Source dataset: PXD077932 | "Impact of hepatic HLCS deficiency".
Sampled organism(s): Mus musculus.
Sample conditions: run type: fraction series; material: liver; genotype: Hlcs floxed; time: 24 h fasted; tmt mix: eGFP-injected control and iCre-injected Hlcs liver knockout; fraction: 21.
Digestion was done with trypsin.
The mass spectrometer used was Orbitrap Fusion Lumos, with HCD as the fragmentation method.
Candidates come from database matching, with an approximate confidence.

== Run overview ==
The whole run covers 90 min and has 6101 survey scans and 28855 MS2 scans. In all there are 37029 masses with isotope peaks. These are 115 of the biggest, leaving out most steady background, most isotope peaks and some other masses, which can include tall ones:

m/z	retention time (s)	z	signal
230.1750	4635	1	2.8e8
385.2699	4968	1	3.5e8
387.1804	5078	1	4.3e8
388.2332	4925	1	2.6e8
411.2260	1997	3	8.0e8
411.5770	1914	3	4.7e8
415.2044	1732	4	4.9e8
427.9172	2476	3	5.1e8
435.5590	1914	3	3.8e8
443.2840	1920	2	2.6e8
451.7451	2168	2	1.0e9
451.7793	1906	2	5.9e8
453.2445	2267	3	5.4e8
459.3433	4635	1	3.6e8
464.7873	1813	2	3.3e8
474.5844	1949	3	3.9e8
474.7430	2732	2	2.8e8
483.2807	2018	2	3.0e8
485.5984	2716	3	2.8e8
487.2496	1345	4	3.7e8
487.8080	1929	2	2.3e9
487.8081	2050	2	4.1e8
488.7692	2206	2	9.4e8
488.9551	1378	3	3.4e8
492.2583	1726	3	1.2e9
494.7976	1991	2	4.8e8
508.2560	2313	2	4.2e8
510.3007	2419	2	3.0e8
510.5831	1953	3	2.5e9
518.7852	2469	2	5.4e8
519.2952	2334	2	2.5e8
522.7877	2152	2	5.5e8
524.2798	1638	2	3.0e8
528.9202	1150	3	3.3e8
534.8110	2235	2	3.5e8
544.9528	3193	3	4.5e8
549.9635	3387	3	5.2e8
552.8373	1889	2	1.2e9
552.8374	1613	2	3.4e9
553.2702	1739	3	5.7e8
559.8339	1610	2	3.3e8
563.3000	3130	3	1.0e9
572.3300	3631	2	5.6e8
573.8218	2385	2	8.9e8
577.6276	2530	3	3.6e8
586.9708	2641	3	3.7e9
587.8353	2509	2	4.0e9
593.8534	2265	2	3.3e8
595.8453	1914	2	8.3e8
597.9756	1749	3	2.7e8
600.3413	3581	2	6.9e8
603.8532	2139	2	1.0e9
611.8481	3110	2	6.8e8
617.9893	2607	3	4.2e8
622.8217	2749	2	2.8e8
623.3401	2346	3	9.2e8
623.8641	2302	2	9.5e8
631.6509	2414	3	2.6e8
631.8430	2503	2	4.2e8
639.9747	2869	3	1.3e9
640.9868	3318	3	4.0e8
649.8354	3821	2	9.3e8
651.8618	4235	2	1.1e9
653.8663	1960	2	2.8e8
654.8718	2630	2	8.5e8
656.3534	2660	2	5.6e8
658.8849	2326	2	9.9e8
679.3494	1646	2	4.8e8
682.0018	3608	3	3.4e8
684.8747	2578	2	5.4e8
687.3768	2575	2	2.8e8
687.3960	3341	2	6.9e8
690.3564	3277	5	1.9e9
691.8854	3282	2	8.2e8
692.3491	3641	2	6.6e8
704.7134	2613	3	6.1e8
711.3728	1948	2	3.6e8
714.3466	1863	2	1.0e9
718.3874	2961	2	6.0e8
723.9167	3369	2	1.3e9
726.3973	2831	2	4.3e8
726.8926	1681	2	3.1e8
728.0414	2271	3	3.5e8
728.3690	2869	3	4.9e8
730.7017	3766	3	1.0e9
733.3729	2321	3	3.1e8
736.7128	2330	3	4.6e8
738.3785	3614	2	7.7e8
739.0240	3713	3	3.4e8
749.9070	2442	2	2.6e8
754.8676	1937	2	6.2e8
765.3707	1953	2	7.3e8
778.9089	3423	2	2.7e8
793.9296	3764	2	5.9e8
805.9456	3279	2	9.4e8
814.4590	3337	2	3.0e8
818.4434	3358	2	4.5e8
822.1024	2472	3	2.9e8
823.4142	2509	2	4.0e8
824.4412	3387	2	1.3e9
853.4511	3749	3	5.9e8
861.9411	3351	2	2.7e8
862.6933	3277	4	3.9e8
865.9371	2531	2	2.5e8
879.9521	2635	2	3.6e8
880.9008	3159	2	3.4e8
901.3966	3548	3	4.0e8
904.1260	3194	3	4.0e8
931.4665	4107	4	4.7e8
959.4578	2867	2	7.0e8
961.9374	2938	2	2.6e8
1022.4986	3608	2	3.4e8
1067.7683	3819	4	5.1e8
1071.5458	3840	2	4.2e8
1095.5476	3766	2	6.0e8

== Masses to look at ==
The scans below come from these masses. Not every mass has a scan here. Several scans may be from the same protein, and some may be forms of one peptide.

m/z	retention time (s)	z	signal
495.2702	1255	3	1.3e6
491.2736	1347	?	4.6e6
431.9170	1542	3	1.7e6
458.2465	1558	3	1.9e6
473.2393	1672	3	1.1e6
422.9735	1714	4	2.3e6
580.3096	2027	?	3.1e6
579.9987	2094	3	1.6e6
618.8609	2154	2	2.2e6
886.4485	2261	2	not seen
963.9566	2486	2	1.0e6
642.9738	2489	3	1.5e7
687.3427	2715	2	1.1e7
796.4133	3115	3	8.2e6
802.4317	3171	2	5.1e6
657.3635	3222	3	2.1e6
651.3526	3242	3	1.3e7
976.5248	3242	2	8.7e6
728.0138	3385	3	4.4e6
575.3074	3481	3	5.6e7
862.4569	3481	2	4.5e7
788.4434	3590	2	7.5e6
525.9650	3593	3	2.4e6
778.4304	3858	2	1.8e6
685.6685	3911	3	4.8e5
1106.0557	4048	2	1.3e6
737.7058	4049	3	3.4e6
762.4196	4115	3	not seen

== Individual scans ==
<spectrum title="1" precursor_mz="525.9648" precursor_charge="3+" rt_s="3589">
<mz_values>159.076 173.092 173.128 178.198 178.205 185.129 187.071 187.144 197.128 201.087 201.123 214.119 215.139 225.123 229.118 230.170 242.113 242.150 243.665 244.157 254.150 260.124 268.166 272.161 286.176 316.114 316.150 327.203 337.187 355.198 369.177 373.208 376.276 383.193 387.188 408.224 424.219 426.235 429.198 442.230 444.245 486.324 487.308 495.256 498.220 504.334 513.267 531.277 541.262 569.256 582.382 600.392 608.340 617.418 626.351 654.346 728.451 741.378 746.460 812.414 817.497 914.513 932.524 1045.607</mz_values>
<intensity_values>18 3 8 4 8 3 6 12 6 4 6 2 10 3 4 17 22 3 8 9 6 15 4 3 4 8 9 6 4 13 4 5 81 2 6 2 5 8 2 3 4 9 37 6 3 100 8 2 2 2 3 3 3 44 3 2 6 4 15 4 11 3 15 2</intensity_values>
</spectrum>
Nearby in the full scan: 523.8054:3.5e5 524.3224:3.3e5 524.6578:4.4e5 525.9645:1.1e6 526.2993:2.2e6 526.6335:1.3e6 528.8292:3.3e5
Peak labels: b2 at 159.08 | int AT at 173.09 | int SI-CO at 173.13 | int LA at 185.13 | int DA at 187.07 | int TL-CO at 187.14 | int TL-H2O at 197.13 | int AE at 201.09 | int SI at 201.12 | int TL at 215.14 | int ID at 229.12 | cleaved tag at 230.17 | b3-H2O at 242.11 | int LQ at 242.15 | y2-NH3++ at 244.16 | int LAS-H2O at 254.15 | b3 at 260.12 | int ATL-H2O at 268.17 | int LAS at 272.16 | int ATL at 286.18 | int DAE at 316.11 | int SID at 316.15 | b4-H2O at 355.20 | b4 at 373.21 | y1 at 376.28 | int ASID at 387.19 | b5-H2O at 426.24 | int IDAE at 429.20 | int AELQ at 442.23 | b5 at 444.25 | y2-H2O at 486.32 | y2-NH3 at 487.31 | y2 at 504.33 | b6-H2O at 513.27 | b6 at 531.28 | y3-NH3 at 600.39 | y3 at 617.42 | b7-H2O at 626.35 | y4-H2O at 728.45 | b8-H2O at 741.38 | y4 at 746.46 | b9-H2O at 812.41 | y5 at 817.50 | y6-H2O at 914.51 | y6 at 932.52 | y7 at 1045.61
First choice: SATLASIDAELQK[TMT6plex]
Chance of being right: 99%

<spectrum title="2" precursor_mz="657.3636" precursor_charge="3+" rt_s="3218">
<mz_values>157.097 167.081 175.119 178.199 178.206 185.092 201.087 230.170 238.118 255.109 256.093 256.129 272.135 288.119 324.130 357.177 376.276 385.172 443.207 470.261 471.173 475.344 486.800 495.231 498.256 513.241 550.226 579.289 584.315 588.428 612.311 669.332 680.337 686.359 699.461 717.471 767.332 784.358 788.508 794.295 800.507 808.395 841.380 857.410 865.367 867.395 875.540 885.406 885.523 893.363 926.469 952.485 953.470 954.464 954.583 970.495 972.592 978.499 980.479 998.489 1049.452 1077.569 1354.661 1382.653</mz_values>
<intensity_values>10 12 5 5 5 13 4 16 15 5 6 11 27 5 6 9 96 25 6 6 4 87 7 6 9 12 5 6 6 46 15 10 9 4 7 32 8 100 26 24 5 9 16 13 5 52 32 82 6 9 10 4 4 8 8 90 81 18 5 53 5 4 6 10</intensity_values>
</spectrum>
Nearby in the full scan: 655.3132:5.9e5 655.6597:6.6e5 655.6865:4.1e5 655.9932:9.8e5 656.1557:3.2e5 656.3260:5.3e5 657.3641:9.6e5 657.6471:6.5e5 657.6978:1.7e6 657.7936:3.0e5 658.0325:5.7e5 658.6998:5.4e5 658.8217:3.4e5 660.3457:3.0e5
Peak labels: int VG at 157.10 | int PS-H2O at 167.08 | int PS at 185.09 | int AE at 201.09 | cleaved tag at 230.17 | int PSA-H2O at 238.12 | b2-NH3 at 255.11 | int PSA at 256.13 | b2 at 272.14 | int SAE at 288.12 | y1 at 376.28 | int PSAE at 385.17 | b9++ at 443.21 | y2 at 475.34 | y7++ at 486.80 | b5-H2O at 495.23 | int PSAEL at 498.26 | b5 at 513.24 | a6 at 584.32 | y3 at 588.43 | b6 at 612.31 | b7 at 669.33 | y4-H2O at 699.46 | y4 at 717.47 | b8-NH3 at 767.33 | b8 at 784.36 | y5 at 788.51 | a9 at 857.41 | b9-H2O at 867.40 | y6 at 875.54 | b9 at 885.41 | y7-H2O at 954.58 | a10 at 970.50 | y7 at 972.59 | b10-H2O at 980.48 | b10 at 998.49 | a14 at 1354.66 | b14 at 1382.65
First choice: RDPGSVGDTIPSAELVK[TMT6plex]
Chance of being right: 99%

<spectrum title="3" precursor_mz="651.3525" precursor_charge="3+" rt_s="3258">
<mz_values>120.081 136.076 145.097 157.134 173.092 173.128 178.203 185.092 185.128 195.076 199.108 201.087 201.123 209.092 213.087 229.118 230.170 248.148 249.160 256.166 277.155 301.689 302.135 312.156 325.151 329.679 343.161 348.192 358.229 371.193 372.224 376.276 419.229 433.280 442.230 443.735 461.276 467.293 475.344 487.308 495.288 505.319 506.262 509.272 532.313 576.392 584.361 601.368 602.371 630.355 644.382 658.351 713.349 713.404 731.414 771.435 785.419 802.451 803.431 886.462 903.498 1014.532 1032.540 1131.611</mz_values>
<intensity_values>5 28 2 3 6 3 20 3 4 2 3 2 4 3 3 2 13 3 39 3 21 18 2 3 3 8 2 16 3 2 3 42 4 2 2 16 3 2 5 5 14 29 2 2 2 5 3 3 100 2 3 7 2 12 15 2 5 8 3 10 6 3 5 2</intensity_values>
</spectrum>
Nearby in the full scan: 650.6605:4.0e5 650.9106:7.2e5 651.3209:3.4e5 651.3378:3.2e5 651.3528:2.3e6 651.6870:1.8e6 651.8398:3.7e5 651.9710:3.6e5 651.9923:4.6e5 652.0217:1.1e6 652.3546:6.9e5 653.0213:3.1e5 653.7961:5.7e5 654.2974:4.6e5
Peak labels: imm. Y at 136.08 | int TA-CO at 145.10 | int IA-CO at 157.13 | int TA at 173.09 | int TV-CO at 173.13 | int IA at 185.13 | int AE at 201.09 | int TV at 201.12 | int VE at 229.12 | cleaved tag at 230.17 | a2 at 249.16 | int AIA at 256.17 | b2 at 277.16 | y3++ at 301.69 | int ETA at 302.14 | b3 at 348.19 | y1 at 376.28 | a4 at 433.28 | y6-NH3++ at 443.74 | b4 at 461.28 | y2-H2O at 487.31 | y2 at 505.32 | b5 at 532.31 | y3-H2O at 584.36 | y3 at 602.37 | y10-H2O++ at 658.35 | y4-H2O at 713.40 | y4 at 731.41 | y5-NH3 at 785.42 | y5 at 802.45 | b8-H2O at 803.43 | y6 at 903.50 | y7-H2O at 1014.53 | y7 at 1032.54 | y8 at 1131.61
First choice: YIAIASTTVETAEPEK[TMT6plex]
Chance of being right: 99%

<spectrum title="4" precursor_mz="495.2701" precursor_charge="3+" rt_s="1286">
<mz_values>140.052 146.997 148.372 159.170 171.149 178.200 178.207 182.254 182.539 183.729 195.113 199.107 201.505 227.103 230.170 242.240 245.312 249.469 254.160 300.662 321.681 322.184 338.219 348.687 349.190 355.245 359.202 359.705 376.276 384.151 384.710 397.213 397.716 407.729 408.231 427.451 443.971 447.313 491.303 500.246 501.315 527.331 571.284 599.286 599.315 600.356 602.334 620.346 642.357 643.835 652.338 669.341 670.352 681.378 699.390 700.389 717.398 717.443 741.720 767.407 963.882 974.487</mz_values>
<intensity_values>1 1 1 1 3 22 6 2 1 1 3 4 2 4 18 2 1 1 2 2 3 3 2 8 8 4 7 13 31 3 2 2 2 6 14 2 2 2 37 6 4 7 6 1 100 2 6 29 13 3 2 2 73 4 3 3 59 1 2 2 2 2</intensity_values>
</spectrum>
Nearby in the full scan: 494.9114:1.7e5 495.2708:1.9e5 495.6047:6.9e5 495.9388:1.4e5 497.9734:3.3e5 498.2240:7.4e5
Peak labels: a2 at 171.15 | int PP at 195.11 | int PE-CO at 199.11 | int PE at 227.10 | cleaved tag at 230.17 | b3-NH3 at 338.22 | b3 at 355.25 | y4++ at 359.20 | y1 at 376.28 | y5++ at 407.73 | y2 at 491.30 | int VRED at 500.25 | b5 at 599.32 | y3-H2O at 602.33 | y3 at 620.35 | a6 at 642.36 | b6-H2O at 652.34 | b6 at 670.35 | y4-H2O at 699.39 | y4 at 717.40 | b7 at 767.41
First choice: VVREDAPPEDK[TMT6plex]
Chance of being right: 99%

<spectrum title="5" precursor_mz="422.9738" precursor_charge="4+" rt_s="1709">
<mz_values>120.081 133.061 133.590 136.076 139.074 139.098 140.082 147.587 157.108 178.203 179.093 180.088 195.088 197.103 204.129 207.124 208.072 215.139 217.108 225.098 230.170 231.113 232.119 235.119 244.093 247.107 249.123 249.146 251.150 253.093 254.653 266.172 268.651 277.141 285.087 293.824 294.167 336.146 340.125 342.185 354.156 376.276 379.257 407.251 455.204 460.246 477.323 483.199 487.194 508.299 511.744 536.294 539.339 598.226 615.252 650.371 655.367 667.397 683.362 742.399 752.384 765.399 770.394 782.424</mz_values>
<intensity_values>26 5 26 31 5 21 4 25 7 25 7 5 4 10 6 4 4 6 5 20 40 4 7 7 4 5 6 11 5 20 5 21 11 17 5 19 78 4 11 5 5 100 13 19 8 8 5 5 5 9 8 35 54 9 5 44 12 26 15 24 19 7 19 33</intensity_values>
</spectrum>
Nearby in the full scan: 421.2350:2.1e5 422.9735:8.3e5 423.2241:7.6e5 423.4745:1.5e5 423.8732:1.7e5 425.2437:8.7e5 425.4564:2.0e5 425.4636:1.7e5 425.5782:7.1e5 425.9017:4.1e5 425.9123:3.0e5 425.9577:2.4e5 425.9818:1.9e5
Peak labels: imm. F at 120.08 | imm. Y at 136.08 | b2-NH3++ at 139.07 | b2++ at 147.59 | int SH-CO at 197.10 | b3++ at 204.13 | int SH at 225.10 | cleaved tag at 230.17 | int DQ at 244.09 | int HL at 251.15 | int HD at 253.09 | a2 at 266.17 | b4++ at 268.65 | b2-NH3 at 277.14 | b2 at 294.17 | int SHD at 340.13 | b5++ at 342.19 | y1 at 376.28 | a3 at 379.26 | b3 at 407.25 | y5++ at 460.25 | int FSHD at 487.19 | a4 at 508.30 | b8++ at 511.74 | b4 at 536.29 | y2 at 539.34 | y3-NH3 at 650.37 | a5 at 655.37 | y3 at 667.40 | b5 at 683.36 | a6 at 742.40 | b6-H2O at 752.38 | y4-NH3 at 765.40 | b6 at 770.39 | y4 at 782.42
First choice: RHLEFSHDQYK[TMT6plex]
Chance of being right: 99%

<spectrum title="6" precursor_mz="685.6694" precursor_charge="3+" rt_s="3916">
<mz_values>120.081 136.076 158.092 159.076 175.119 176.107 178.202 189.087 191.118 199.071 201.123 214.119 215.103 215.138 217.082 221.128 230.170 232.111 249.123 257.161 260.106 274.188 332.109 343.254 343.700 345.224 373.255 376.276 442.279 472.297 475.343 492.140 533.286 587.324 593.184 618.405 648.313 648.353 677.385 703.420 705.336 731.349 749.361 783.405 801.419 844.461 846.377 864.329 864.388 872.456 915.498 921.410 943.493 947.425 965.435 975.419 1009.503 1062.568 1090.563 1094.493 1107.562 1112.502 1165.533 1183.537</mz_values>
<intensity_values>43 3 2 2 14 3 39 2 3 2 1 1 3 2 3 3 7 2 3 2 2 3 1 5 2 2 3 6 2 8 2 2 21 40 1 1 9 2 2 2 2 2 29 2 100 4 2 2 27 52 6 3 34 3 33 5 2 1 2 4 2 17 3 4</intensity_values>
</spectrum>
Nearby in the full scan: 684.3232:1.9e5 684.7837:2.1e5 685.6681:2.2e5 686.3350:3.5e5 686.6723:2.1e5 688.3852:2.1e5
Peak labels: imm. F at 120.08 | y1-NH3 at 158.09 | y1 at 175.12 | int TD-CO at 189.09 | int TD-H2O at 199.07 | int DV at 215.10 | int TD at 217.08 | int FT-CO at 221.13 | cleaved tag at 230.17 | int C[Carbamidomethyl]V-CO at 232.11 | int FT at 249.12 | y2-NH3 at 257.16 | int C[Carbamidomethyl]V at 260.11 | y2 at 274.19 | int DTD at 332.11 | b1 at 343.25 | y3 at 373.26 | b2 at 472.30 | int DTDC[Carbamidomethyl] at 492.14 | y4 at 533.29 | b3 at 587.32 | y5 at 648.31 | y6-H2O at 731.35 | y6 at 749.36 | b5-H2O at 783.41 | b5 at 801.42 | a6 at 844.46 | y7-H2O at 846.38 | y7 at 864.39 | b6 at 872.46 | a7 at 915.50 | b7 at 943.49 | y8-H2O at 947.43 | y8 at 965.44 | a8 at 1062.57 | b8 at 1090.56 | y9-H2O at 1094.49 | y9 at 1112.50 | y10-H2O at 1165.53 | y10 at 1183.54
First choice: [TMT6plex]-LEDVDAAFTDTDC[Carbamidomethyl]VVR
Chance of being right: 99%

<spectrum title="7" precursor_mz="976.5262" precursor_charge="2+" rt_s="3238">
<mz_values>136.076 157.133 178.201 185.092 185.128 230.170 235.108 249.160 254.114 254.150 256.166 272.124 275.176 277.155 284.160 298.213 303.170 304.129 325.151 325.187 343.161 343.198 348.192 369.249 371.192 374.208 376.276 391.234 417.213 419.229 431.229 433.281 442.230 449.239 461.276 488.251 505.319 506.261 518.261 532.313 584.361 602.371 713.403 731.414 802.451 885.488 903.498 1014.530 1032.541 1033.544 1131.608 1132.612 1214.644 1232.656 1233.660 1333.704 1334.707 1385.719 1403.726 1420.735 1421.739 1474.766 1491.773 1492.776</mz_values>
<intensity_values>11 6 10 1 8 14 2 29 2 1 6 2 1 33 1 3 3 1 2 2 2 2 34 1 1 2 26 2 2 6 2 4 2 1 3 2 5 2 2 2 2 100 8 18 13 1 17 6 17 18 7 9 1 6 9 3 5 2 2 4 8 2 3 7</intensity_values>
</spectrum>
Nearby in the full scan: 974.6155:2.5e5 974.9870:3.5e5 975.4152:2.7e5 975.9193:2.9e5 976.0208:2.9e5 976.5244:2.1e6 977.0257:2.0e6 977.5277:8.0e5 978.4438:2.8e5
The same neutral mass as scan 3, at another charge and at about the same time. Shared peaks include scan 3's y1, y2, y3, y4, y5, y6, y7 and y8.
Peak labels: imm. Y at 136.08 | int IA-CO at 157.13 | int IA at 185.13 | cleaved tag at 230.17 | a2 at 249.16 | int AIA at 256.17 | b2 at 277.16 | int IAI at 298.21 | int AIAS at 343.20 | b3 at 348.19 | int IAIA at 369.25 | y1 at 376.28 | a4 at 433.28 | b4 at 461.28 | y2 at 505.32 | b5 at 532.31 | y3-H2O at 584.36 | y3 at 602.37 | y4-H2O at 713.40 | y4 at 731.41 | y5 at 802.45 | y6-H2O at 885.49 | y6 at 903.50 | y7-H2O at 1014.53 | y7 at 1032.54 | y7 isotope at 1033.54 | y8 at 1131.61 | y8 isotope at 1132.61 | y9-H2O at 1214.64 | y9 at 1232.66 | y9 isotope at 1233.66 | y10 at 1333.70 | y10 isotope at 1334.71 | y11 at 1420.74 | y12 at 1491.77
First choice: YIAIASTTVETAEPEK[TMT6plex]
Chance of being right: 99%

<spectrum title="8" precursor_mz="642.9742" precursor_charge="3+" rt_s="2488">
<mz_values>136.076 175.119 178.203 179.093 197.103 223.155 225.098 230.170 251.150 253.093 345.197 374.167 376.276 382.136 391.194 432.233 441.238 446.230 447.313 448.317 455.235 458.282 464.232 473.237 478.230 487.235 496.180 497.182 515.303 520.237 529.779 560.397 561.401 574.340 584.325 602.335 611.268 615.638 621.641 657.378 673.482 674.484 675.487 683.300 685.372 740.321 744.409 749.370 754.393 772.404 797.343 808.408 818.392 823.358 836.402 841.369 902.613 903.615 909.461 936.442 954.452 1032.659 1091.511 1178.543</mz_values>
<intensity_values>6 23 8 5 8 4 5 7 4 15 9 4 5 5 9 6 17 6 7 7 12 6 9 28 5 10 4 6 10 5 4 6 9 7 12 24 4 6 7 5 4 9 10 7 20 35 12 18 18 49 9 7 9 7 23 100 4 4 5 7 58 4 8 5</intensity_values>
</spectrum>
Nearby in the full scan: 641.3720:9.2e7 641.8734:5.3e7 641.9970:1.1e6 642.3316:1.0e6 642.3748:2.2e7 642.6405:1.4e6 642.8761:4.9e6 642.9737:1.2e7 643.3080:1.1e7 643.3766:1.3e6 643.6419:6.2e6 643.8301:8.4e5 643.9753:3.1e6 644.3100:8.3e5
Peak labels: imm. Y at 136.08 | y1 at 175.12 | int SH-CO at 197.10 | int HL-CO at 223.16 | int SH at 225.10 | cleaved tag at 230.17 | int HL at 251.15 | b1 at 345.20 | y3-NH3 at 374.17 | y3 at 391.19 | b2 at 458.28 | b7-H2O++ at 478.23 | b7++ at 487.24 | b3 at 515.30 | y4 at 520.24 | a4 at 574.34 | b4-H2O at 584.33 | b4 at 602.34 | prec-CH4SO+++ at 621.64 | y5 at 683.30 | b5-CH4SO at 685.37 | y6 at 740.32 | b5 at 749.37 | b6-CH4SO at 772.40 | a6 at 808.41 | b6-H2O at 818.39 | y7-H2O at 823.36 | b6 at 836.40 | y7 at 841.37 | b7-CH4SO at 909.46 | y8-H2O at 936.44 | y8 at 954.45 | y9 at 1091.51 | y10 at 1178.54
First choice: [TMT6plex]-DLGSM[Oxidation]SHLTGYETDR
Chance of being right: 99%

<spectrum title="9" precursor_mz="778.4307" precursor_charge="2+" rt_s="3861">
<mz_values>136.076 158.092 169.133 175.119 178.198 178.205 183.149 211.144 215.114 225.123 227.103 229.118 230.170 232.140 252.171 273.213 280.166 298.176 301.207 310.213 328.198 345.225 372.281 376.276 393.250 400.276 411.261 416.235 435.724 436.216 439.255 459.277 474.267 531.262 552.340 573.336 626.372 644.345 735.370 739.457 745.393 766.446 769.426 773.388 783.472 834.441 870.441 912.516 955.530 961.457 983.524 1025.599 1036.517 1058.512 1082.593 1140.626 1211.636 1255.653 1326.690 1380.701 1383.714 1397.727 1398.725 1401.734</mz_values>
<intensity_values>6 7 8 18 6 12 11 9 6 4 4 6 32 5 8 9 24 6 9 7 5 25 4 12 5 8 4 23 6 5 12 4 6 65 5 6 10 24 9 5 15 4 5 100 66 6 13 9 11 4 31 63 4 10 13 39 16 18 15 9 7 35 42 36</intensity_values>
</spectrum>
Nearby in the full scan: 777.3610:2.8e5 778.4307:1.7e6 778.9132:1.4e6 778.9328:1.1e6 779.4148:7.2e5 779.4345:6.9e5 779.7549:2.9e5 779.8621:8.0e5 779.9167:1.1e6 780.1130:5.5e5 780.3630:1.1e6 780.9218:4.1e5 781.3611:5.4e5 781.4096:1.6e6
Peak labels: y1-NH3 at 158.09 | y1 at 175.12 | int PI-CO at 183.15 | int PI at 211.14 | y2-NH3 at 215.11 | int EP at 227.10 | int DL at 229.12 | cleaved tag at 230.17 | y2 at 232.14 | a1 at 273.21 | b1 at 301.21 | int PIV at 310.21 | y3-NH3 at 328.20 | y3 at 345.23 | b2 at 416.24 | int EPIV at 439.26 | y4 at 474.27 | b3 at 531.26 | int PIVEL at 552.34 | y5 at 573.34 | b4 at 644.35 | a5 at 745.39 | y7-NH3 at 766.45 | prec-H2O++ at 769.43 | b5 at 773.39 | y7 at 783.47 | b6 at 870.44 | y8 at 912.52 | a7 at 955.53 | b7 at 983.52 | y9 at 1025.60 | b8 at 1082.59 | y10 at 1140.63 | b9 at 1211.64 | y11 at 1255.65
First choice: [TMT6plex]-ADDLEPIVELGR
Chance of being right: 99%

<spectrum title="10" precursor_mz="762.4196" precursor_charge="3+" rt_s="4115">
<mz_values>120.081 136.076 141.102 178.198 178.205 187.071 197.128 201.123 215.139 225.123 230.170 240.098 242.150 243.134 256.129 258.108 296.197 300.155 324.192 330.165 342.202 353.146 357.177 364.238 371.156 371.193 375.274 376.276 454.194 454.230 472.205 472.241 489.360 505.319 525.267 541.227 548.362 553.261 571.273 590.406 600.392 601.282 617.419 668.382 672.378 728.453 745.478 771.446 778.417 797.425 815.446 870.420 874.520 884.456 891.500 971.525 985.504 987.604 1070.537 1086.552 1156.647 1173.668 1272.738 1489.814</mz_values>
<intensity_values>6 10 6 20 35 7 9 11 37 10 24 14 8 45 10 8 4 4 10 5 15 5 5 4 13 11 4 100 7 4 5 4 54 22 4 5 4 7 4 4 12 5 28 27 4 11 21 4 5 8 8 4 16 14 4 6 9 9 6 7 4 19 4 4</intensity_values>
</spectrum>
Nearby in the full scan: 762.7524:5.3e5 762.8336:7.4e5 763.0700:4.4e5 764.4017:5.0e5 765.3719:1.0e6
Peak labels: int GE at 187.07 | int IS at 201.12 | a2 at 215.14 | b2-H2O at 225.12 | cleaved tag at 230.17 | int EQ-H2O at 240.10 | int QL at 242.15 | b2 at 243.13 | int SPA at 256.13 | int EQ at 258.11 | int GEL at 300.16 | b3-H2O at 324.19 | b3 at 342.20 | int PASD at 371.16 | int LEQ at 371.19 | y1 at 376.28 | int PASDT at 472.21 | y2 at 489.36 | int PASDTV at 571.27 | y3-NH3 at 600.39 | y3 at 617.42 | y4-NH3 at 728.45 | y4 at 745.48 | y5 at 874.52 | y6 at 987.60 | y8-NH3 at 1156.65 | y8 at 1173.67 | y9 at 1272.74
First choice: EIVISPASDTVGELEQQLK[TMT6plex]
Chance of being right: 99%

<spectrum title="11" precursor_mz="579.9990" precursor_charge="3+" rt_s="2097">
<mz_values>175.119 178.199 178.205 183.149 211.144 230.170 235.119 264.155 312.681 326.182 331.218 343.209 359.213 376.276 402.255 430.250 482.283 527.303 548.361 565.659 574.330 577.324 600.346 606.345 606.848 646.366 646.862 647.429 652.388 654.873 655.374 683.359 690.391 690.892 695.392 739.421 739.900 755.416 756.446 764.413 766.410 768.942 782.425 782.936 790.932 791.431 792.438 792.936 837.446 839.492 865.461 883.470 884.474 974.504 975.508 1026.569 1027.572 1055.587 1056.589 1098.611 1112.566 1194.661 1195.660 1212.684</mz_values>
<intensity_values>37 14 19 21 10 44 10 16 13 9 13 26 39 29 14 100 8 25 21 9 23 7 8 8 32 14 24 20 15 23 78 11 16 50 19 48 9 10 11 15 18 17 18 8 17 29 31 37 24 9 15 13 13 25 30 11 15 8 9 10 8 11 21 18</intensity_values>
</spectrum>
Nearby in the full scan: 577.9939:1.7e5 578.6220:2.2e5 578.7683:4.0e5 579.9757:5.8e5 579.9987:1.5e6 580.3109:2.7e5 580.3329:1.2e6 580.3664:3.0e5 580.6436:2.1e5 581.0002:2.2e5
Peak labels: y1 at 175.12 | cleaved tag at 230.17 | y3-NH3 at 326.18 | a1 at 331.22 | y3 at 343.21 | b1 at 359.21 | a2 at 402.26 | b2 at 430.25 | y4-NH3 at 482.28 | b3 at 527.30 | y12++ at 606.35 | y13-NH3++ at 646.37 | y6-NH3 at 652.39 | y13++ at 654.87 | y14++ at 690.39 | b5 at 695.39 | y7-NH3 at 739.42 | y7 at 756.45 | b6-H2O at 764.41 | b6 at 782.43 | b7-H2O at 865.46 | b7 at 883.47 | b7 isotope at 884.47 | y10-NH3 at 1026.57 | y12-NH3 at 1194.66
First choice: [TMT6plex]-EAPPASTVSGIRPAR
Chance of being right: 99%

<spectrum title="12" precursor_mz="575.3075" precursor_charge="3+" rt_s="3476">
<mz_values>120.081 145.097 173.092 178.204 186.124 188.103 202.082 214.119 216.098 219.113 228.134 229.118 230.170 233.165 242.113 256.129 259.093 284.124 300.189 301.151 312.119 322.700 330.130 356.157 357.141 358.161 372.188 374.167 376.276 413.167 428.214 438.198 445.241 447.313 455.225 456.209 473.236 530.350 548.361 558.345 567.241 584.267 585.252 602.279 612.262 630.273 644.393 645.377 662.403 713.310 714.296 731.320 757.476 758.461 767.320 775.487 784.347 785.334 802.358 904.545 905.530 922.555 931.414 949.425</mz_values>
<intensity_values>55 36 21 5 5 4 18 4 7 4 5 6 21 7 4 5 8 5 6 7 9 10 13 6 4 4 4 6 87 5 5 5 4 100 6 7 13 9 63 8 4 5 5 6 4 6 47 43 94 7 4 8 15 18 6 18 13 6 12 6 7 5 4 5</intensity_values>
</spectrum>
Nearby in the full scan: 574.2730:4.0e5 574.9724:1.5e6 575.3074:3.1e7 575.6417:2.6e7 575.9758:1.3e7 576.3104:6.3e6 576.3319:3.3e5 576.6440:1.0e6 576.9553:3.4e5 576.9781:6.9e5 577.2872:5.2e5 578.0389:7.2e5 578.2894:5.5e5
Peak labels: imm. F at 120.08 | a2 at 145.10 | b2 at 173.09 | int NV-CO at 186.12 | int NT-CO at 188.10 | int SN at 202.08 | int NV at 214.12 | int NT at 216.10 | int AF at 219.11 | int IN at 228.13 | int VE at 229.12 | cleaved tag at 230.17 | b3-H2O at 242.11 | int EE at 259.09 | int SNV at 301.15 | int EEA-H2O at 312.12 | y4-H2O++ at 322.70 | int EEA at 330.13 | b4-H2O at 356.16 | b4-NH3 at 357.14 | int VEE at 358.16 | int ASNV at 372.19 | b4 at 374.17 | y1 at 376.28 | a5 at 445.24 | y2 at 447.31 | b5-H2O at 455.23 | b5-NH3 at 456.21 | b5 at 473.24 | y3-H2O at 530.35 | y3 at 548.36 | b6-H2O at 584.27 | b6-NH3 at 585.25 | b6 at 602.28 | y4-H2O at 644.39 | y4-NH3 at 645.38 | y4 at 662.40 | b7-H2O at 713.31 | b7-NH3 at 714.30 | b7 at 731.32 | y5-H2O at 757.48 | y5-NH3 at 758.46 | y5 at 775.49 | b8-H2O at 784.35 | b8-NH3 at 785.33 | b8 at 802.36 | y6-H2O at 904.55 | y6-NH3 at 905.53 | y6 at 922.56 | b9-H2O at 931.41 | b9 at 949.43
First choice: TASNVEEAFINTAK[TMT6plex]
Chance of being right: 99%

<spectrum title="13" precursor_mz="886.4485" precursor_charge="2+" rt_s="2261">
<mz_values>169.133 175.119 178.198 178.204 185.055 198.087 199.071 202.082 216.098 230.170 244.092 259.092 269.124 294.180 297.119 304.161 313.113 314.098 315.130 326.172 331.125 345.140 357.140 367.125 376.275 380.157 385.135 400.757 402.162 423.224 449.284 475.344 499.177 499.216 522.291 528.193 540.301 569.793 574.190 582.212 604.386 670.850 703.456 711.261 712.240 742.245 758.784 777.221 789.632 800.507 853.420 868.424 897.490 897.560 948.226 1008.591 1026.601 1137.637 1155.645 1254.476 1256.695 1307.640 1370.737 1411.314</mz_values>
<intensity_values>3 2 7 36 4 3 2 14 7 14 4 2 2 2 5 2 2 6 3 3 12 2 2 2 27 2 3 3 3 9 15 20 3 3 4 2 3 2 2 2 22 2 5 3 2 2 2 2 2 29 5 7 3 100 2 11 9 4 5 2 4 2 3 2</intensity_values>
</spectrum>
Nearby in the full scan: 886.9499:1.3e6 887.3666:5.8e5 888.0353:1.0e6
Peak labels: b2-NH3 at 185.06 | int NT-H2O at 198.09 | b2 at 202.08 | int NT at 216.10 | cleaved tag at 230.17 | int NE at 244.09 | int EE at 259.09 | int PPV at 294.18 | int NEA-H2O at 297.12 | b3-H2O at 313.11 | b3-NH3 at 314.10 | int NEA at 315.13 | int PVE at 326.17 | b3 at 331.13 | int NTE at 345.14 | y1 at 376.28 | b4-NH3 at 385.14 | b4 at 402.16 | int EPPV at 423.22 | y2 at 475.34 | b5-NH3 at 499.18 | int PPVEV at 522.29 | y3 at 604.39 | y4 at 703.46 | y5 at 800.51 | y6 at 897.56 | y7-H2O at 1008.59 | y7 at 1026.60 | y8-H2O at 1137.64 | y8 at 1155.65 | y9 at 1256.70 | y10 at 1370.74
First choice: SNEANTEEPPVEVK[TMT6plex]
Chance of being right: 99%

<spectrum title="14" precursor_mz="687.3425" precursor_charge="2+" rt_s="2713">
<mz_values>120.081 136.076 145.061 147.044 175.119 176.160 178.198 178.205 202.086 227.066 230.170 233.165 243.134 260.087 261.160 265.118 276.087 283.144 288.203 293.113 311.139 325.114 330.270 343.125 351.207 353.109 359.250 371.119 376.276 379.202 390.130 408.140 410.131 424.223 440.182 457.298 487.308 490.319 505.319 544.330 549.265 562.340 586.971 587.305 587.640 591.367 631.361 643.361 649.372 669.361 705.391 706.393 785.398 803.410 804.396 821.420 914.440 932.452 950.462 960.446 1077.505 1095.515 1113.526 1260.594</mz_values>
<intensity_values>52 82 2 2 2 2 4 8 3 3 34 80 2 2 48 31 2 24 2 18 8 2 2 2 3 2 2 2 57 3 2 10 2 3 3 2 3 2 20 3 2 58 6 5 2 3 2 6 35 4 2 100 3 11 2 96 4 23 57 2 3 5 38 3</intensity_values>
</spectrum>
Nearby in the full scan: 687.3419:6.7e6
Peak labels: imm. F at 120.08 | imm. Y at 136.08 | int GS at 145.06 | cleaved tag at 230.17 | a2 at 233.17 | int DGS at 260.09 | b2 at 261.16 | int YE-CO at 265.12 | int FY-CO at 283.14 | int YE at 293.11 | int FY at 311.14 | y1-NH3 at 359.25 | y1 at 376.28 | int YED-H2O at 390.13 | int YED at 408.14 | b3 at 424.22 | int FYE at 440.18 | y2-H2O at 487.31 | y2 at 505.32 | y3-H2O at 544.33 | y3 at 562.34 | y4-H2O at 631.36 | y4 at 649.37 | y5 at 706.39 | y6-H2O at 803.41 | y6-NH3 at 804.40 | y6 at 821.42 | y7-H2O at 932.45 | y7 at 950.46 | y8-H2O at 1095.52 | y8 at 1113.53 | y9 at 1260.59
First choice: LFYEDGSGEK[TMT6plex]
Chance of being right: 99%

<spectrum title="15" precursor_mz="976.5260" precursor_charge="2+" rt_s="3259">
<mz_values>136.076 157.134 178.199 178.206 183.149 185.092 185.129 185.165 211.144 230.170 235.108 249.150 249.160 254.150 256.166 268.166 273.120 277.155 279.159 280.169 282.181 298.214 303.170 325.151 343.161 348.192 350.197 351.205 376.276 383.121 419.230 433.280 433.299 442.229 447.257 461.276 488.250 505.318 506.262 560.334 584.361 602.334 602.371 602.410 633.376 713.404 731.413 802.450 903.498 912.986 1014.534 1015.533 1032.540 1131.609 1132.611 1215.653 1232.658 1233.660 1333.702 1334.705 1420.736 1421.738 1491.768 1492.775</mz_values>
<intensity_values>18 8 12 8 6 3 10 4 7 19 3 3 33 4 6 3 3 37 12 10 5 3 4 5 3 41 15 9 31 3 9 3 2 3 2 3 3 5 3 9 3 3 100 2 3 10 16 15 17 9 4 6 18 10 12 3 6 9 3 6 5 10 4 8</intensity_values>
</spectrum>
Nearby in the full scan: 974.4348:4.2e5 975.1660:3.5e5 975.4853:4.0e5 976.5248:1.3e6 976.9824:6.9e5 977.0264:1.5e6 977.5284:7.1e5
Same precursor as scan 7 and at about the same time. Recurring here: that scan's y5, y6, y7, y8, y9, y10, y11 and y12.
Peak labels: imm. Y at 136.08 | int IA-CO at 157.13 | int IA at 185.13 | cleaved tag at 230.17 | a2 at 249.16 | int AIA at 256.17 | b2 at 277.16 | int IAI at 298.21 | b3 at 348.19 | y1 at 376.28 | a4 at 433.28 | b4 at 461.28 | y2 at 505.32 | y3-H2O at 584.36 | y3 at 602.37 | y4-H2O at 713.40 | y4 at 731.41 | y5 at 802.45 | y6 at 903.50 | y7-H2O at 1014.53 | y7 at 1032.54 | y8 at 1131.61 | y8 isotope at 1132.61 | y9 at 1232.66 | y10 at 1333.70 | y11 at 1420.74 | y12 at 1491.77
First choice: YIAIASTTVETAEPEK[TMT6plex]
Chance of being right: 99%

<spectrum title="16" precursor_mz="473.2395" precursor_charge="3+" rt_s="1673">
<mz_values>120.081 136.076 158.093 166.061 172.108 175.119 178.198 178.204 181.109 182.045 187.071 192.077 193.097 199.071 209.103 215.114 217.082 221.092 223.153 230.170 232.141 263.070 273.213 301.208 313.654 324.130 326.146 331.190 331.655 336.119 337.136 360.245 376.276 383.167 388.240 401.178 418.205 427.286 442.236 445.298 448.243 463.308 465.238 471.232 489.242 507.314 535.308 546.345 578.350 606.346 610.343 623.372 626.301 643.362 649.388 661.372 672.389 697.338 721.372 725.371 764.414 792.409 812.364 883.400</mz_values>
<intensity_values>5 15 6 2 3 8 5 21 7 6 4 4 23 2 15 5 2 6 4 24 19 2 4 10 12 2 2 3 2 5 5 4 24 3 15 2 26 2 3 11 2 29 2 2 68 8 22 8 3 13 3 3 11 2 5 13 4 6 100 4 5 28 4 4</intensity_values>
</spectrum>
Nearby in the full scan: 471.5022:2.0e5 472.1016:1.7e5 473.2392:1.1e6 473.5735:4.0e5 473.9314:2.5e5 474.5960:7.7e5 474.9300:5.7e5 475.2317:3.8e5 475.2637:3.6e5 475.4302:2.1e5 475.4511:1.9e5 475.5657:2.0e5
Peak labels: imm. F at 120.08 | y1-NH3 at 158.09 | y1 at 175.12 | int AH-CO at 181.11 | int AD at 187.07 | int AH at 209.10 | y2-NH3 at 215.11 | cleaved tag at 230.17 | y2 at 232.14 | a1 at 273.21 | b1 at 301.21 | y6++ at 313.65 | int DAH at 324.13 | a2 at 360.25 | b2 at 388.24 | y4-NH3 at 401.18 | y4 at 418.21 | b7++ at 465.24 | y5-H2O at 471.23 | y5 at 489.24 | a3 at 507.31 | b3 at 535.31 | a4 at 578.35 | b4 at 606.35 | y6 at 626.30 | y7 at 697.34 | b5 at 721.37 | a6 at 764.41 | b6 at 792.41 | y8 at 812.36 | y9 at 883.40
First choice: [TMT6plex]-ASFADAHAGEGR
Chance of being right: 99%

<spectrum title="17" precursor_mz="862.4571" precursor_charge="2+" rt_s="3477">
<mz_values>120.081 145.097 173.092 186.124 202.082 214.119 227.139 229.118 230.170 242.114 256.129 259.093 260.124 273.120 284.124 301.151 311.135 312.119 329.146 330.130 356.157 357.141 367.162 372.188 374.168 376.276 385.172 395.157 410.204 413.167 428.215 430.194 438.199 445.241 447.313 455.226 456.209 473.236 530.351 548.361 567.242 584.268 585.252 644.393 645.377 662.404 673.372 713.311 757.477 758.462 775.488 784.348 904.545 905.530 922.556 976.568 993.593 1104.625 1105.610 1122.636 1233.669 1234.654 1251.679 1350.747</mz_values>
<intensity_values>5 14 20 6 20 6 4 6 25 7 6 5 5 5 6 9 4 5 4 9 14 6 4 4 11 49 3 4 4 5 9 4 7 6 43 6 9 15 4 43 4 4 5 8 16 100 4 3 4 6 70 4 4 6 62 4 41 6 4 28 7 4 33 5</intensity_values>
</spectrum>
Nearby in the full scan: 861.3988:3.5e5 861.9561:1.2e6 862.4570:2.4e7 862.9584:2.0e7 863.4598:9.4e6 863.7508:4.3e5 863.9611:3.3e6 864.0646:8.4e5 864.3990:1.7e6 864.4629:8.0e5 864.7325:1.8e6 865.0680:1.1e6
Same neutral mass as scan 12, in a different charge state and at about the same time. The peaks in common include that scan's b4, b5, y1, y2, y3, y4, y5 and y6.
Peak labels: imm. F at 120.08 | a2 at 145.10 | b2 at 173.09 | int NV-CO at 186.12 | int SN at 202.08 | int NV at 214.12 | int VE at 229.12 | cleaved tag at 230.17 | b3-H2O at 242.11 | int EE at 259.09 | b3 at 260.12 | int ASN at 273.12 | int SNV at 301.15 | int EEA-H2O at 312.12 | int EEA at 330.13 | b4-H2O at 356.16 | b4-NH3 at 357.14 | int ASNV at 372.19 | b4 at 374.17 | y1 at 376.28 | int SNVE at 430.19 | a5 at 445.24 | y2 at 447.31 | b5-H2O at 455.23 | b5-NH3 at 456.21 | b5 at 473.24 | y3-H2O at 530.35 | y3 at 548.36 | b6-H2O at 584.27 | b6-NH3 at 585.25 | y4-H2O at 644.39 | y4-NH3 at 645.38 | y4 at 662.40 | b7-H2O at 713.31 | y5-H2O at 757.48 | y5-NH3 at 758.46 | y5 at 775.49 | b8-H2O at 784.35 | y6-H2O at 904.55 | y6-NH3 at 905.53 | y6 at 922.56 | y7-NH3 at 976.57 | y7 at 993.59 | y8-H2O at 1104.63 | y8-NH3 at 1105.61 | y8 at 1122.64 | y9-H2O at 1233.67 | y9-NH3 at 1234.65 | y9 at 1251.68 | y10 at 1350.75
First choice: TASNVEEAFINTAK[TMT6plex]
Chance of being right: 99%

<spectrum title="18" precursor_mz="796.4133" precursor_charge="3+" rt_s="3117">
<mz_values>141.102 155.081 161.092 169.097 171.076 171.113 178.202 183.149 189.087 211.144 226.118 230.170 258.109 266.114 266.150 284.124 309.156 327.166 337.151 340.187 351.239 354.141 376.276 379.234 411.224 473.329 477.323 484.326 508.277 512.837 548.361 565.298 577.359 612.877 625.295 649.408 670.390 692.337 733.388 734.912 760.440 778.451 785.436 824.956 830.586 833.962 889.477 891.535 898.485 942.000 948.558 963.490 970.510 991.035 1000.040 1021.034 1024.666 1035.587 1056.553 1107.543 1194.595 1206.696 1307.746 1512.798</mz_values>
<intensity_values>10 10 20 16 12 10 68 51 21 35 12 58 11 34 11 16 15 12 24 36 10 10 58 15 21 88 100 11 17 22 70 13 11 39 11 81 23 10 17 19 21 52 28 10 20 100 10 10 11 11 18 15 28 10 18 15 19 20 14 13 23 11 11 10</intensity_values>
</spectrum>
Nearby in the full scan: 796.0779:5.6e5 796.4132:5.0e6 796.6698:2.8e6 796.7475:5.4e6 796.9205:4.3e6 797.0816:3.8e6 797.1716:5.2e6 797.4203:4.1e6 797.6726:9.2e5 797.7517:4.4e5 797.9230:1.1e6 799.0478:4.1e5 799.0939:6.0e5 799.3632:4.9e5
Peak labels: a2 at 161.09 | b2-H2O at 171.08 | b2 at 189.09 | int PGA at 226.12 | cleaved tag at 230.17 | b3-H2O at 258.11 | int SHE at 354.14 | y1 at 376.28 | y2 at 477.32 | y3 at 548.36 | y4 at 649.41 | y5-H2O at 760.44 | y5 at 778.45 | y6 at 891.54 | y17-H2O++ at 942.00 | y7 at 948.56 | y8 at 1035.59 | y19++ at 1056.55
First choice: TSSNPGALSHETGLSGLETATK[TMT6plex]
Chance of being right: 90%

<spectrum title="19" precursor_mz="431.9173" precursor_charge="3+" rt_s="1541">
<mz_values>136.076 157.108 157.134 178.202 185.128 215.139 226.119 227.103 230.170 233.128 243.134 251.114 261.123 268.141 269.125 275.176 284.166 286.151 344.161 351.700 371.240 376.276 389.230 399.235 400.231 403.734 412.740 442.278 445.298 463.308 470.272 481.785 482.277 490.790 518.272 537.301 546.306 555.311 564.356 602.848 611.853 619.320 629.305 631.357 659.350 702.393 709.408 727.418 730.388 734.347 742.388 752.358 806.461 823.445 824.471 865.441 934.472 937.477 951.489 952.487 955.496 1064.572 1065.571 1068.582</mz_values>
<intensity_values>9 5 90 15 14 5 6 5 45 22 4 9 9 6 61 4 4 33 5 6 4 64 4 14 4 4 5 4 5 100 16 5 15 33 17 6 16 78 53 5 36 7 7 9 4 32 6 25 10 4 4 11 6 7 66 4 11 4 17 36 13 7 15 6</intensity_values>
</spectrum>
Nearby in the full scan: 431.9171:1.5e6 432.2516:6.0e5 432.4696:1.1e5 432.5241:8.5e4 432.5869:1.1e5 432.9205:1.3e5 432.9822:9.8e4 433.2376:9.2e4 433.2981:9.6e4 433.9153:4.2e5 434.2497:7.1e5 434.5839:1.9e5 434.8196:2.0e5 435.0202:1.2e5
Peak labels: imm. Y at 136.08 | a2 at 157.13 | b2 at 185.13 | int LE-CO at 215.14 | cleaved tag at 230.17 | int PY-CO at 233.13 | int LE at 243.13 | int PY at 261.12 | int ER-H2O at 268.14 | b5++ at 284.17 | int ER at 286.15 | y1 at 376.28 | int LER at 399.24 | y5-H2O++ at 403.73 | y5++ at 412.74 | a4 at 442.28 | y2-H2O at 445.30 | y2 at 463.31 | b4 at 470.27 | y6-H2O++ at 481.79 | y6-NH3++ at 482.28 | y6++ at 490.79 | int RPYT at 518.27 | y7-H2O++ at 546.31 | y7++ at 555.31 | y3 at 564.36 | y8-H2O++ at 602.85 | y8++ at 611.85 | a6 at 702.39 | y4-H2O at 709.41 | y4 at 727.42 | b6 at 730.39 | y5-H2O at 806.46 | y5 at 824.47
First choice: ALERPYTSK[TMT6plex]
Chance of being right: 99%

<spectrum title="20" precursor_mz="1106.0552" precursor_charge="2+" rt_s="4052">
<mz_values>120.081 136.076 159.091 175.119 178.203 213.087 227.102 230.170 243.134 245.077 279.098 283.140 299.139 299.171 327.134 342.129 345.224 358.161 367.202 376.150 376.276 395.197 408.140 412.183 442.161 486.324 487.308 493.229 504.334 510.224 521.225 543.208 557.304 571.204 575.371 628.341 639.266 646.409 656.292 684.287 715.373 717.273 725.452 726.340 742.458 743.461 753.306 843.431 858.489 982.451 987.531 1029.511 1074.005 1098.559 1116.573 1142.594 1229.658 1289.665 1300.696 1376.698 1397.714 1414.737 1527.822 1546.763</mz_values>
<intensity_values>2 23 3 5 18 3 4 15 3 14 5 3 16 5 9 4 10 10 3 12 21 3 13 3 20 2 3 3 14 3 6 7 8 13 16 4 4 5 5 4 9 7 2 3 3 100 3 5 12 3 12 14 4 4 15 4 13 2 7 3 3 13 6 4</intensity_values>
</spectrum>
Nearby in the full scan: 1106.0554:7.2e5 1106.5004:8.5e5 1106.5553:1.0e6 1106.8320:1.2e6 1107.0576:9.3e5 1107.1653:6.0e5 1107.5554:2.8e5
Peak labels: imm. Y at 136.08 | int DP at 213.09 | cleaved tag at 230.17 | int EI at 243.13 | int DE at 245.08 | int YD at 279.10 | a2 at 299.14 | int INA at 299.17 | b2 at 327.13 | int EDP at 342.13 | int DEI at 358.16 | y1 at 376.28 | int YDE at 408.14 | b3 at 442.16 | y2-H2O at 486.32 | y2-NH3 at 487.31 | y2 at 504.33 | int YDEI at 521.23 | a4 at 543.21 | b4 at 571.20 | y3 at 575.37 | y4 at 646.41 | a5 at 656.29 | b5 at 684.29 | y5 at 743.46 | y6 at 858.49 | b8 at 982.45 | y7 at 987.53 | y8-H2O at 1098.56 | y8 at 1116.57 | y9 at 1229.66 | y10 at 1300.70 | y11-NH3 at 1397.71 | y11 at 1414.74 | y12 at 1527.82
First choice: YYDEIINALEEDPAAQK[TMT6plex]
Chance of being right: 99%

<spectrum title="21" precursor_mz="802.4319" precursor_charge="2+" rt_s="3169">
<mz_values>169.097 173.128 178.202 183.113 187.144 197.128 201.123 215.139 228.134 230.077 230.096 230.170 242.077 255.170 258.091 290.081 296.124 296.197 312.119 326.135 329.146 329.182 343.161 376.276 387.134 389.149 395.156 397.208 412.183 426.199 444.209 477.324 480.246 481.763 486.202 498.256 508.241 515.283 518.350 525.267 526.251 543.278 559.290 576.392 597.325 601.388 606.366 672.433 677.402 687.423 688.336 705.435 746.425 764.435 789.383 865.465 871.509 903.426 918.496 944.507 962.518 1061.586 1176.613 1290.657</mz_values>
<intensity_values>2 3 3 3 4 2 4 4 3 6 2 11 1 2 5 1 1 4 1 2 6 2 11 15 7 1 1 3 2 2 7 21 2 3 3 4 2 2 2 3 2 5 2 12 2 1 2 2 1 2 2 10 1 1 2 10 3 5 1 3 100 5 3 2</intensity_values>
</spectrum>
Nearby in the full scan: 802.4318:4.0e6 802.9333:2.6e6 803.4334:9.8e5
Peak labels: a2 at 173.13 | b2-H2O at 183.11 | int TL-CO at 187.14 | int VP at 197.13 | b2 at 201.12 | int TL at 215.14 | int LN at 228.13 | int ND at 230.08 | int PC[Carbamidomethyl]-CO at 230.10 | cleaved tag at 230.17 | int PC[Carbamidomethyl] at 258.09 | int C[Carbamidomethyl]E at 290.08 | b3-H2O at 296.20 | int NDV at 329.15 | int TLN at 329.18 | int LND at 343.16 | y1 at 376.28 | int PC[Carbamidomethyl]E at 387.13 | int C[Carbamidomethyl]EV at 389.15 | int NDVP at 426.20 | int TLND at 444.21 | y2 at 477.32 | y6++ at 481.76 | int VPC[Carbamidomethyl]E at 486.20 | a5 at 515.28 | b5-H2O at 525.27 | b5-NH3 at 526.25 | b5 at 543.28 | y3 at 576.39 | y4-H2O at 687.42 | y4 at 705.44 | y5 at 865.47 | y6-H2O at 944.51 | y6 at 962.52 | y7 at 1061.59 | y8 at 1176.61 | y9 at 1290.66
First choice: VTLNDVPC[Carbamidomethyl]EVTK[TMT6plex]
Chance of being right: 99%

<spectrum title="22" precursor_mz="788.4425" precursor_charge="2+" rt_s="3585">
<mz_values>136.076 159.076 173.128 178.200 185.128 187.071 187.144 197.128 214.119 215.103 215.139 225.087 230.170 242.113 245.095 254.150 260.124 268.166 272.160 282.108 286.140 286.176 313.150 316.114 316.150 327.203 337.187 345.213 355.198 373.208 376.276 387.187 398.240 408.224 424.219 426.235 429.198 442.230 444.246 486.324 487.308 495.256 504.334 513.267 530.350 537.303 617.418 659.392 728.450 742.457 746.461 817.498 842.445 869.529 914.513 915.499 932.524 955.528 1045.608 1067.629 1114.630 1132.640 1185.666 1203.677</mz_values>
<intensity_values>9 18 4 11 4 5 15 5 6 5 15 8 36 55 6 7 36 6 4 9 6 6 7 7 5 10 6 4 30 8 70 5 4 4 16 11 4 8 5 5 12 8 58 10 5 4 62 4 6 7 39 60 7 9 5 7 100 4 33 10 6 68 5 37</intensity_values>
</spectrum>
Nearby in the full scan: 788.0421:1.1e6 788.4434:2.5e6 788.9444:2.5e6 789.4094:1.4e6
The same neutral mass as scan 1, at another charge and at about the same time. The peaks in common include that scan's b5, y1, y2, y3, y4, y5, y6 and y7.
Peak labels: b2 at 159.08 | int LA at 185.13 | int DA at 187.07 | int TL-CO at 187.14 | int TL-H2O at 197.13 | int TL at 215.14 | cleaved tag at 230.17 | b3-H2O at 242.11 | int LAS-H2O at 254.15 | b3 at 260.12 | int ATL-H2O at 268.17 | int LAS at 272.16 | int ATL at 286.18 | int DAE at 316.11 | int SID at 316.15 | a4 at 345.21 | b4-H2O at 355.20 | b4 at 373.21 | y1 at 376.28 | int ASID at 387.19 | b5-H2O at 426.24 | int IDAE at 429.20 | int AELQ at 442.23 | b5 at 444.25 | y2-H2O at 486.32 | y2-NH3 at 487.31 | y2 at 504.33 | b6-H2O at 513.27 | y3 at 617.42 | y4-H2O at 728.45 | y4 at 746.46 | y5 at 817.50 | y6-H2O at 914.51 | y6-NH3 at 915.50 | y6 at 932.52 | y7 at 1045.61 | y8-H2O at 1114.63 | y8 at 1132.64 | y9-H2O at 1185.67 | y9 at 1203.68
First choice: SATLASIDAELQK[TMT6plex]
Chance of being right: 99%

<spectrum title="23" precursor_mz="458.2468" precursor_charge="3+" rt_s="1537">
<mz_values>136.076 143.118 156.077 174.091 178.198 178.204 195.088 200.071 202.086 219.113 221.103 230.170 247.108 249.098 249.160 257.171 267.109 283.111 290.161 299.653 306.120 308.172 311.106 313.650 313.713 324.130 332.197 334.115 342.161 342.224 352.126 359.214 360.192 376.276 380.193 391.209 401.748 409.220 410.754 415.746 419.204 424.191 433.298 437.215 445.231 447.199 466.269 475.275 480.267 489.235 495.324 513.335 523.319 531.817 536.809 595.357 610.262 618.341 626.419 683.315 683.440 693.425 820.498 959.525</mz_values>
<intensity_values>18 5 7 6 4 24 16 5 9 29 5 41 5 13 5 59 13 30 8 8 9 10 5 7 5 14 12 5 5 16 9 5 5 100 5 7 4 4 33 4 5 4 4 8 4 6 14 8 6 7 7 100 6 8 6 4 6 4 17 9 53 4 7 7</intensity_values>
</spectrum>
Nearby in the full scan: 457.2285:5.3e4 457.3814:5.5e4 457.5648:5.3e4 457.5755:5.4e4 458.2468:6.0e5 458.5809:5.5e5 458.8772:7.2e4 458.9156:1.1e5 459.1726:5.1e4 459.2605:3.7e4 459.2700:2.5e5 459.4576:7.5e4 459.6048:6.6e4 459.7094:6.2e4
Peak labels: imm. Y at 136.08 | int HG at 195.09 | cleaved tag at 230.17 | b2-CH4SO at 247.11 | int EH-H2O at 249.10 | y2++ at 257.17 | int EH at 267.11 | a2 at 283.11 | int EHG-H2O at 306.12 | int HGI at 308.17 | b2 at 311.11 | y3++ at 313.71 | int EHG at 324.13 | y4++ at 342.22 | b3-CH4SO at 360.19 | y1 at 376.28 | int IEH at 380.19 | y5++ at 410.75 | b3 at 424.19 | int IEHG at 437.22 | int HGIH at 445.23 | y6-H2O++ at 466.27 | y6++ at 475.28 | b4-CH4SO at 489.24 | y2-H2O at 495.32 | y2 at 513.34 | y7++ at 531.82 | y3 at 626.42 | b6-CH4SO at 683.32 | y4 at 683.44 | y5 at 820.50
First choice: M[Oxidation]YIEHGIHK[TMT6plex]
Chance of being right: 99%

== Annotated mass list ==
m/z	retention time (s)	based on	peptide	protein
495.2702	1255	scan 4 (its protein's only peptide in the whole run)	VVREDAPPEDK[TMT6plex]	Cds2 (rests on one peptide)
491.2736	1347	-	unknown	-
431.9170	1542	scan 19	ALERPYTSK[TMT6plex]	Nans
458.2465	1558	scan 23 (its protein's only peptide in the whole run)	M[Oxidation]YIEHGIHK[TMT6plex]	Il1rap (rests on one peptide)
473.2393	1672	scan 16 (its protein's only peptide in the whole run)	[TMT6plex]-ASFADAHAGEGR	Mlx (rests on one peptide)
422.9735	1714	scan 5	RHLEFSHDQYK[TMT6plex]	Nans
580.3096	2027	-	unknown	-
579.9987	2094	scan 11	[TMT6plex]-EAPPASTVSGIRPAR	Oxr1
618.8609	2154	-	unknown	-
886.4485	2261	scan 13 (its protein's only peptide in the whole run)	SNEANTEEPPVEVK[TMT6plex]	Ddhd2 (rests on one peptide)
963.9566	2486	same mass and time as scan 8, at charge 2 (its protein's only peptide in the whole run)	[TMT6plex]-DLGSM[Oxidation]SHLTGYETDR	Coq6 (rests on one peptide)
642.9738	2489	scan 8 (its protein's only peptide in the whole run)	[TMT6plex]-DLGSM[Oxidation]SHLTGYETDR	Coq6 (rests on one peptide)
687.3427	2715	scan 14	LFYEDGSGEK[TMT6plex]	Plxnb2
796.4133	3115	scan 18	TSSNPGALSHETGLSGLETATK[TMT6plex]	Oxr1
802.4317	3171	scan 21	VTLNDVPC[Carbamidomethyl]EVTK[TMT6plex]	Plxnb2
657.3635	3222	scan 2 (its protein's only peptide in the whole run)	RDPGSVGDTIPSAELVK[TMT6plex]	Psme4 (rests on one peptide)
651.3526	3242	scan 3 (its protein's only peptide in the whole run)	YIAIASTTVETAEPEK[TMT6plex]	Gdi1 (rests on one peptide)
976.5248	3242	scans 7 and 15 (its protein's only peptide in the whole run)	YIAIASTTVETAEPEK[TMT6plex]	Gdi1 (rests on one peptide)
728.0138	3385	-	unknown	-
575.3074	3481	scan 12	TASNVEEAFINTAK[TMT6plex]	Rab2a
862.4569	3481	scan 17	TASNVEEAFINTAK[TMT6plex]	Rab2a
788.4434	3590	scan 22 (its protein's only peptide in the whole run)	SATLASIDAELQK[TMT6plex]	Kif5b (rests on one peptide)
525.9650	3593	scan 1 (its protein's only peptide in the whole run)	SATLASIDAELQK[TMT6plex]	Kif5b (rests on one peptide)
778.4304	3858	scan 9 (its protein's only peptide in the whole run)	[TMT6plex]-ADDLEPIVELGR	Map2k6 (rests on one peptide)
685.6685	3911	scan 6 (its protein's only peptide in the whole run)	[TMT6plex]-LEDVDAAFTDTDC[Carbamidomethyl]VVR	Usp19 (rests on one peptide)
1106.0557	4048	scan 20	YYDEIINALEEDPAAQK[TMT6plex]	Plxnb2
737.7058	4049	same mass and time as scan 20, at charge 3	YYDEIINALEEDPAAQK[TMT6plex]	Plxnb2
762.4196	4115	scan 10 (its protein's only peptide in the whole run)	EIVISPASDTVGELEQQLK[TMT6plex]	Hook1 (rests on one peptide)

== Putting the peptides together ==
- Scans 5 and 19: 2 peptides of N-acetylneuraminate-9-phosphate synthase (Nans, Q99J77). These scans cover residues 66-74 and 86-96 of its 359 residues.
- Scans 11 and 18: 2 peptides of Oxidation resistance protein 1 (Oxr1, Q4KMM3). These scans cover residues 184-198 and 394-415 of its 866 residues.
- Scans 14, 20 and 21: 3 peptides of Plexin-B2 (Plxnb2, B2RXS4). These scans cover residues 132-141, 933-944 and 1805-1821 of its 1842 residues.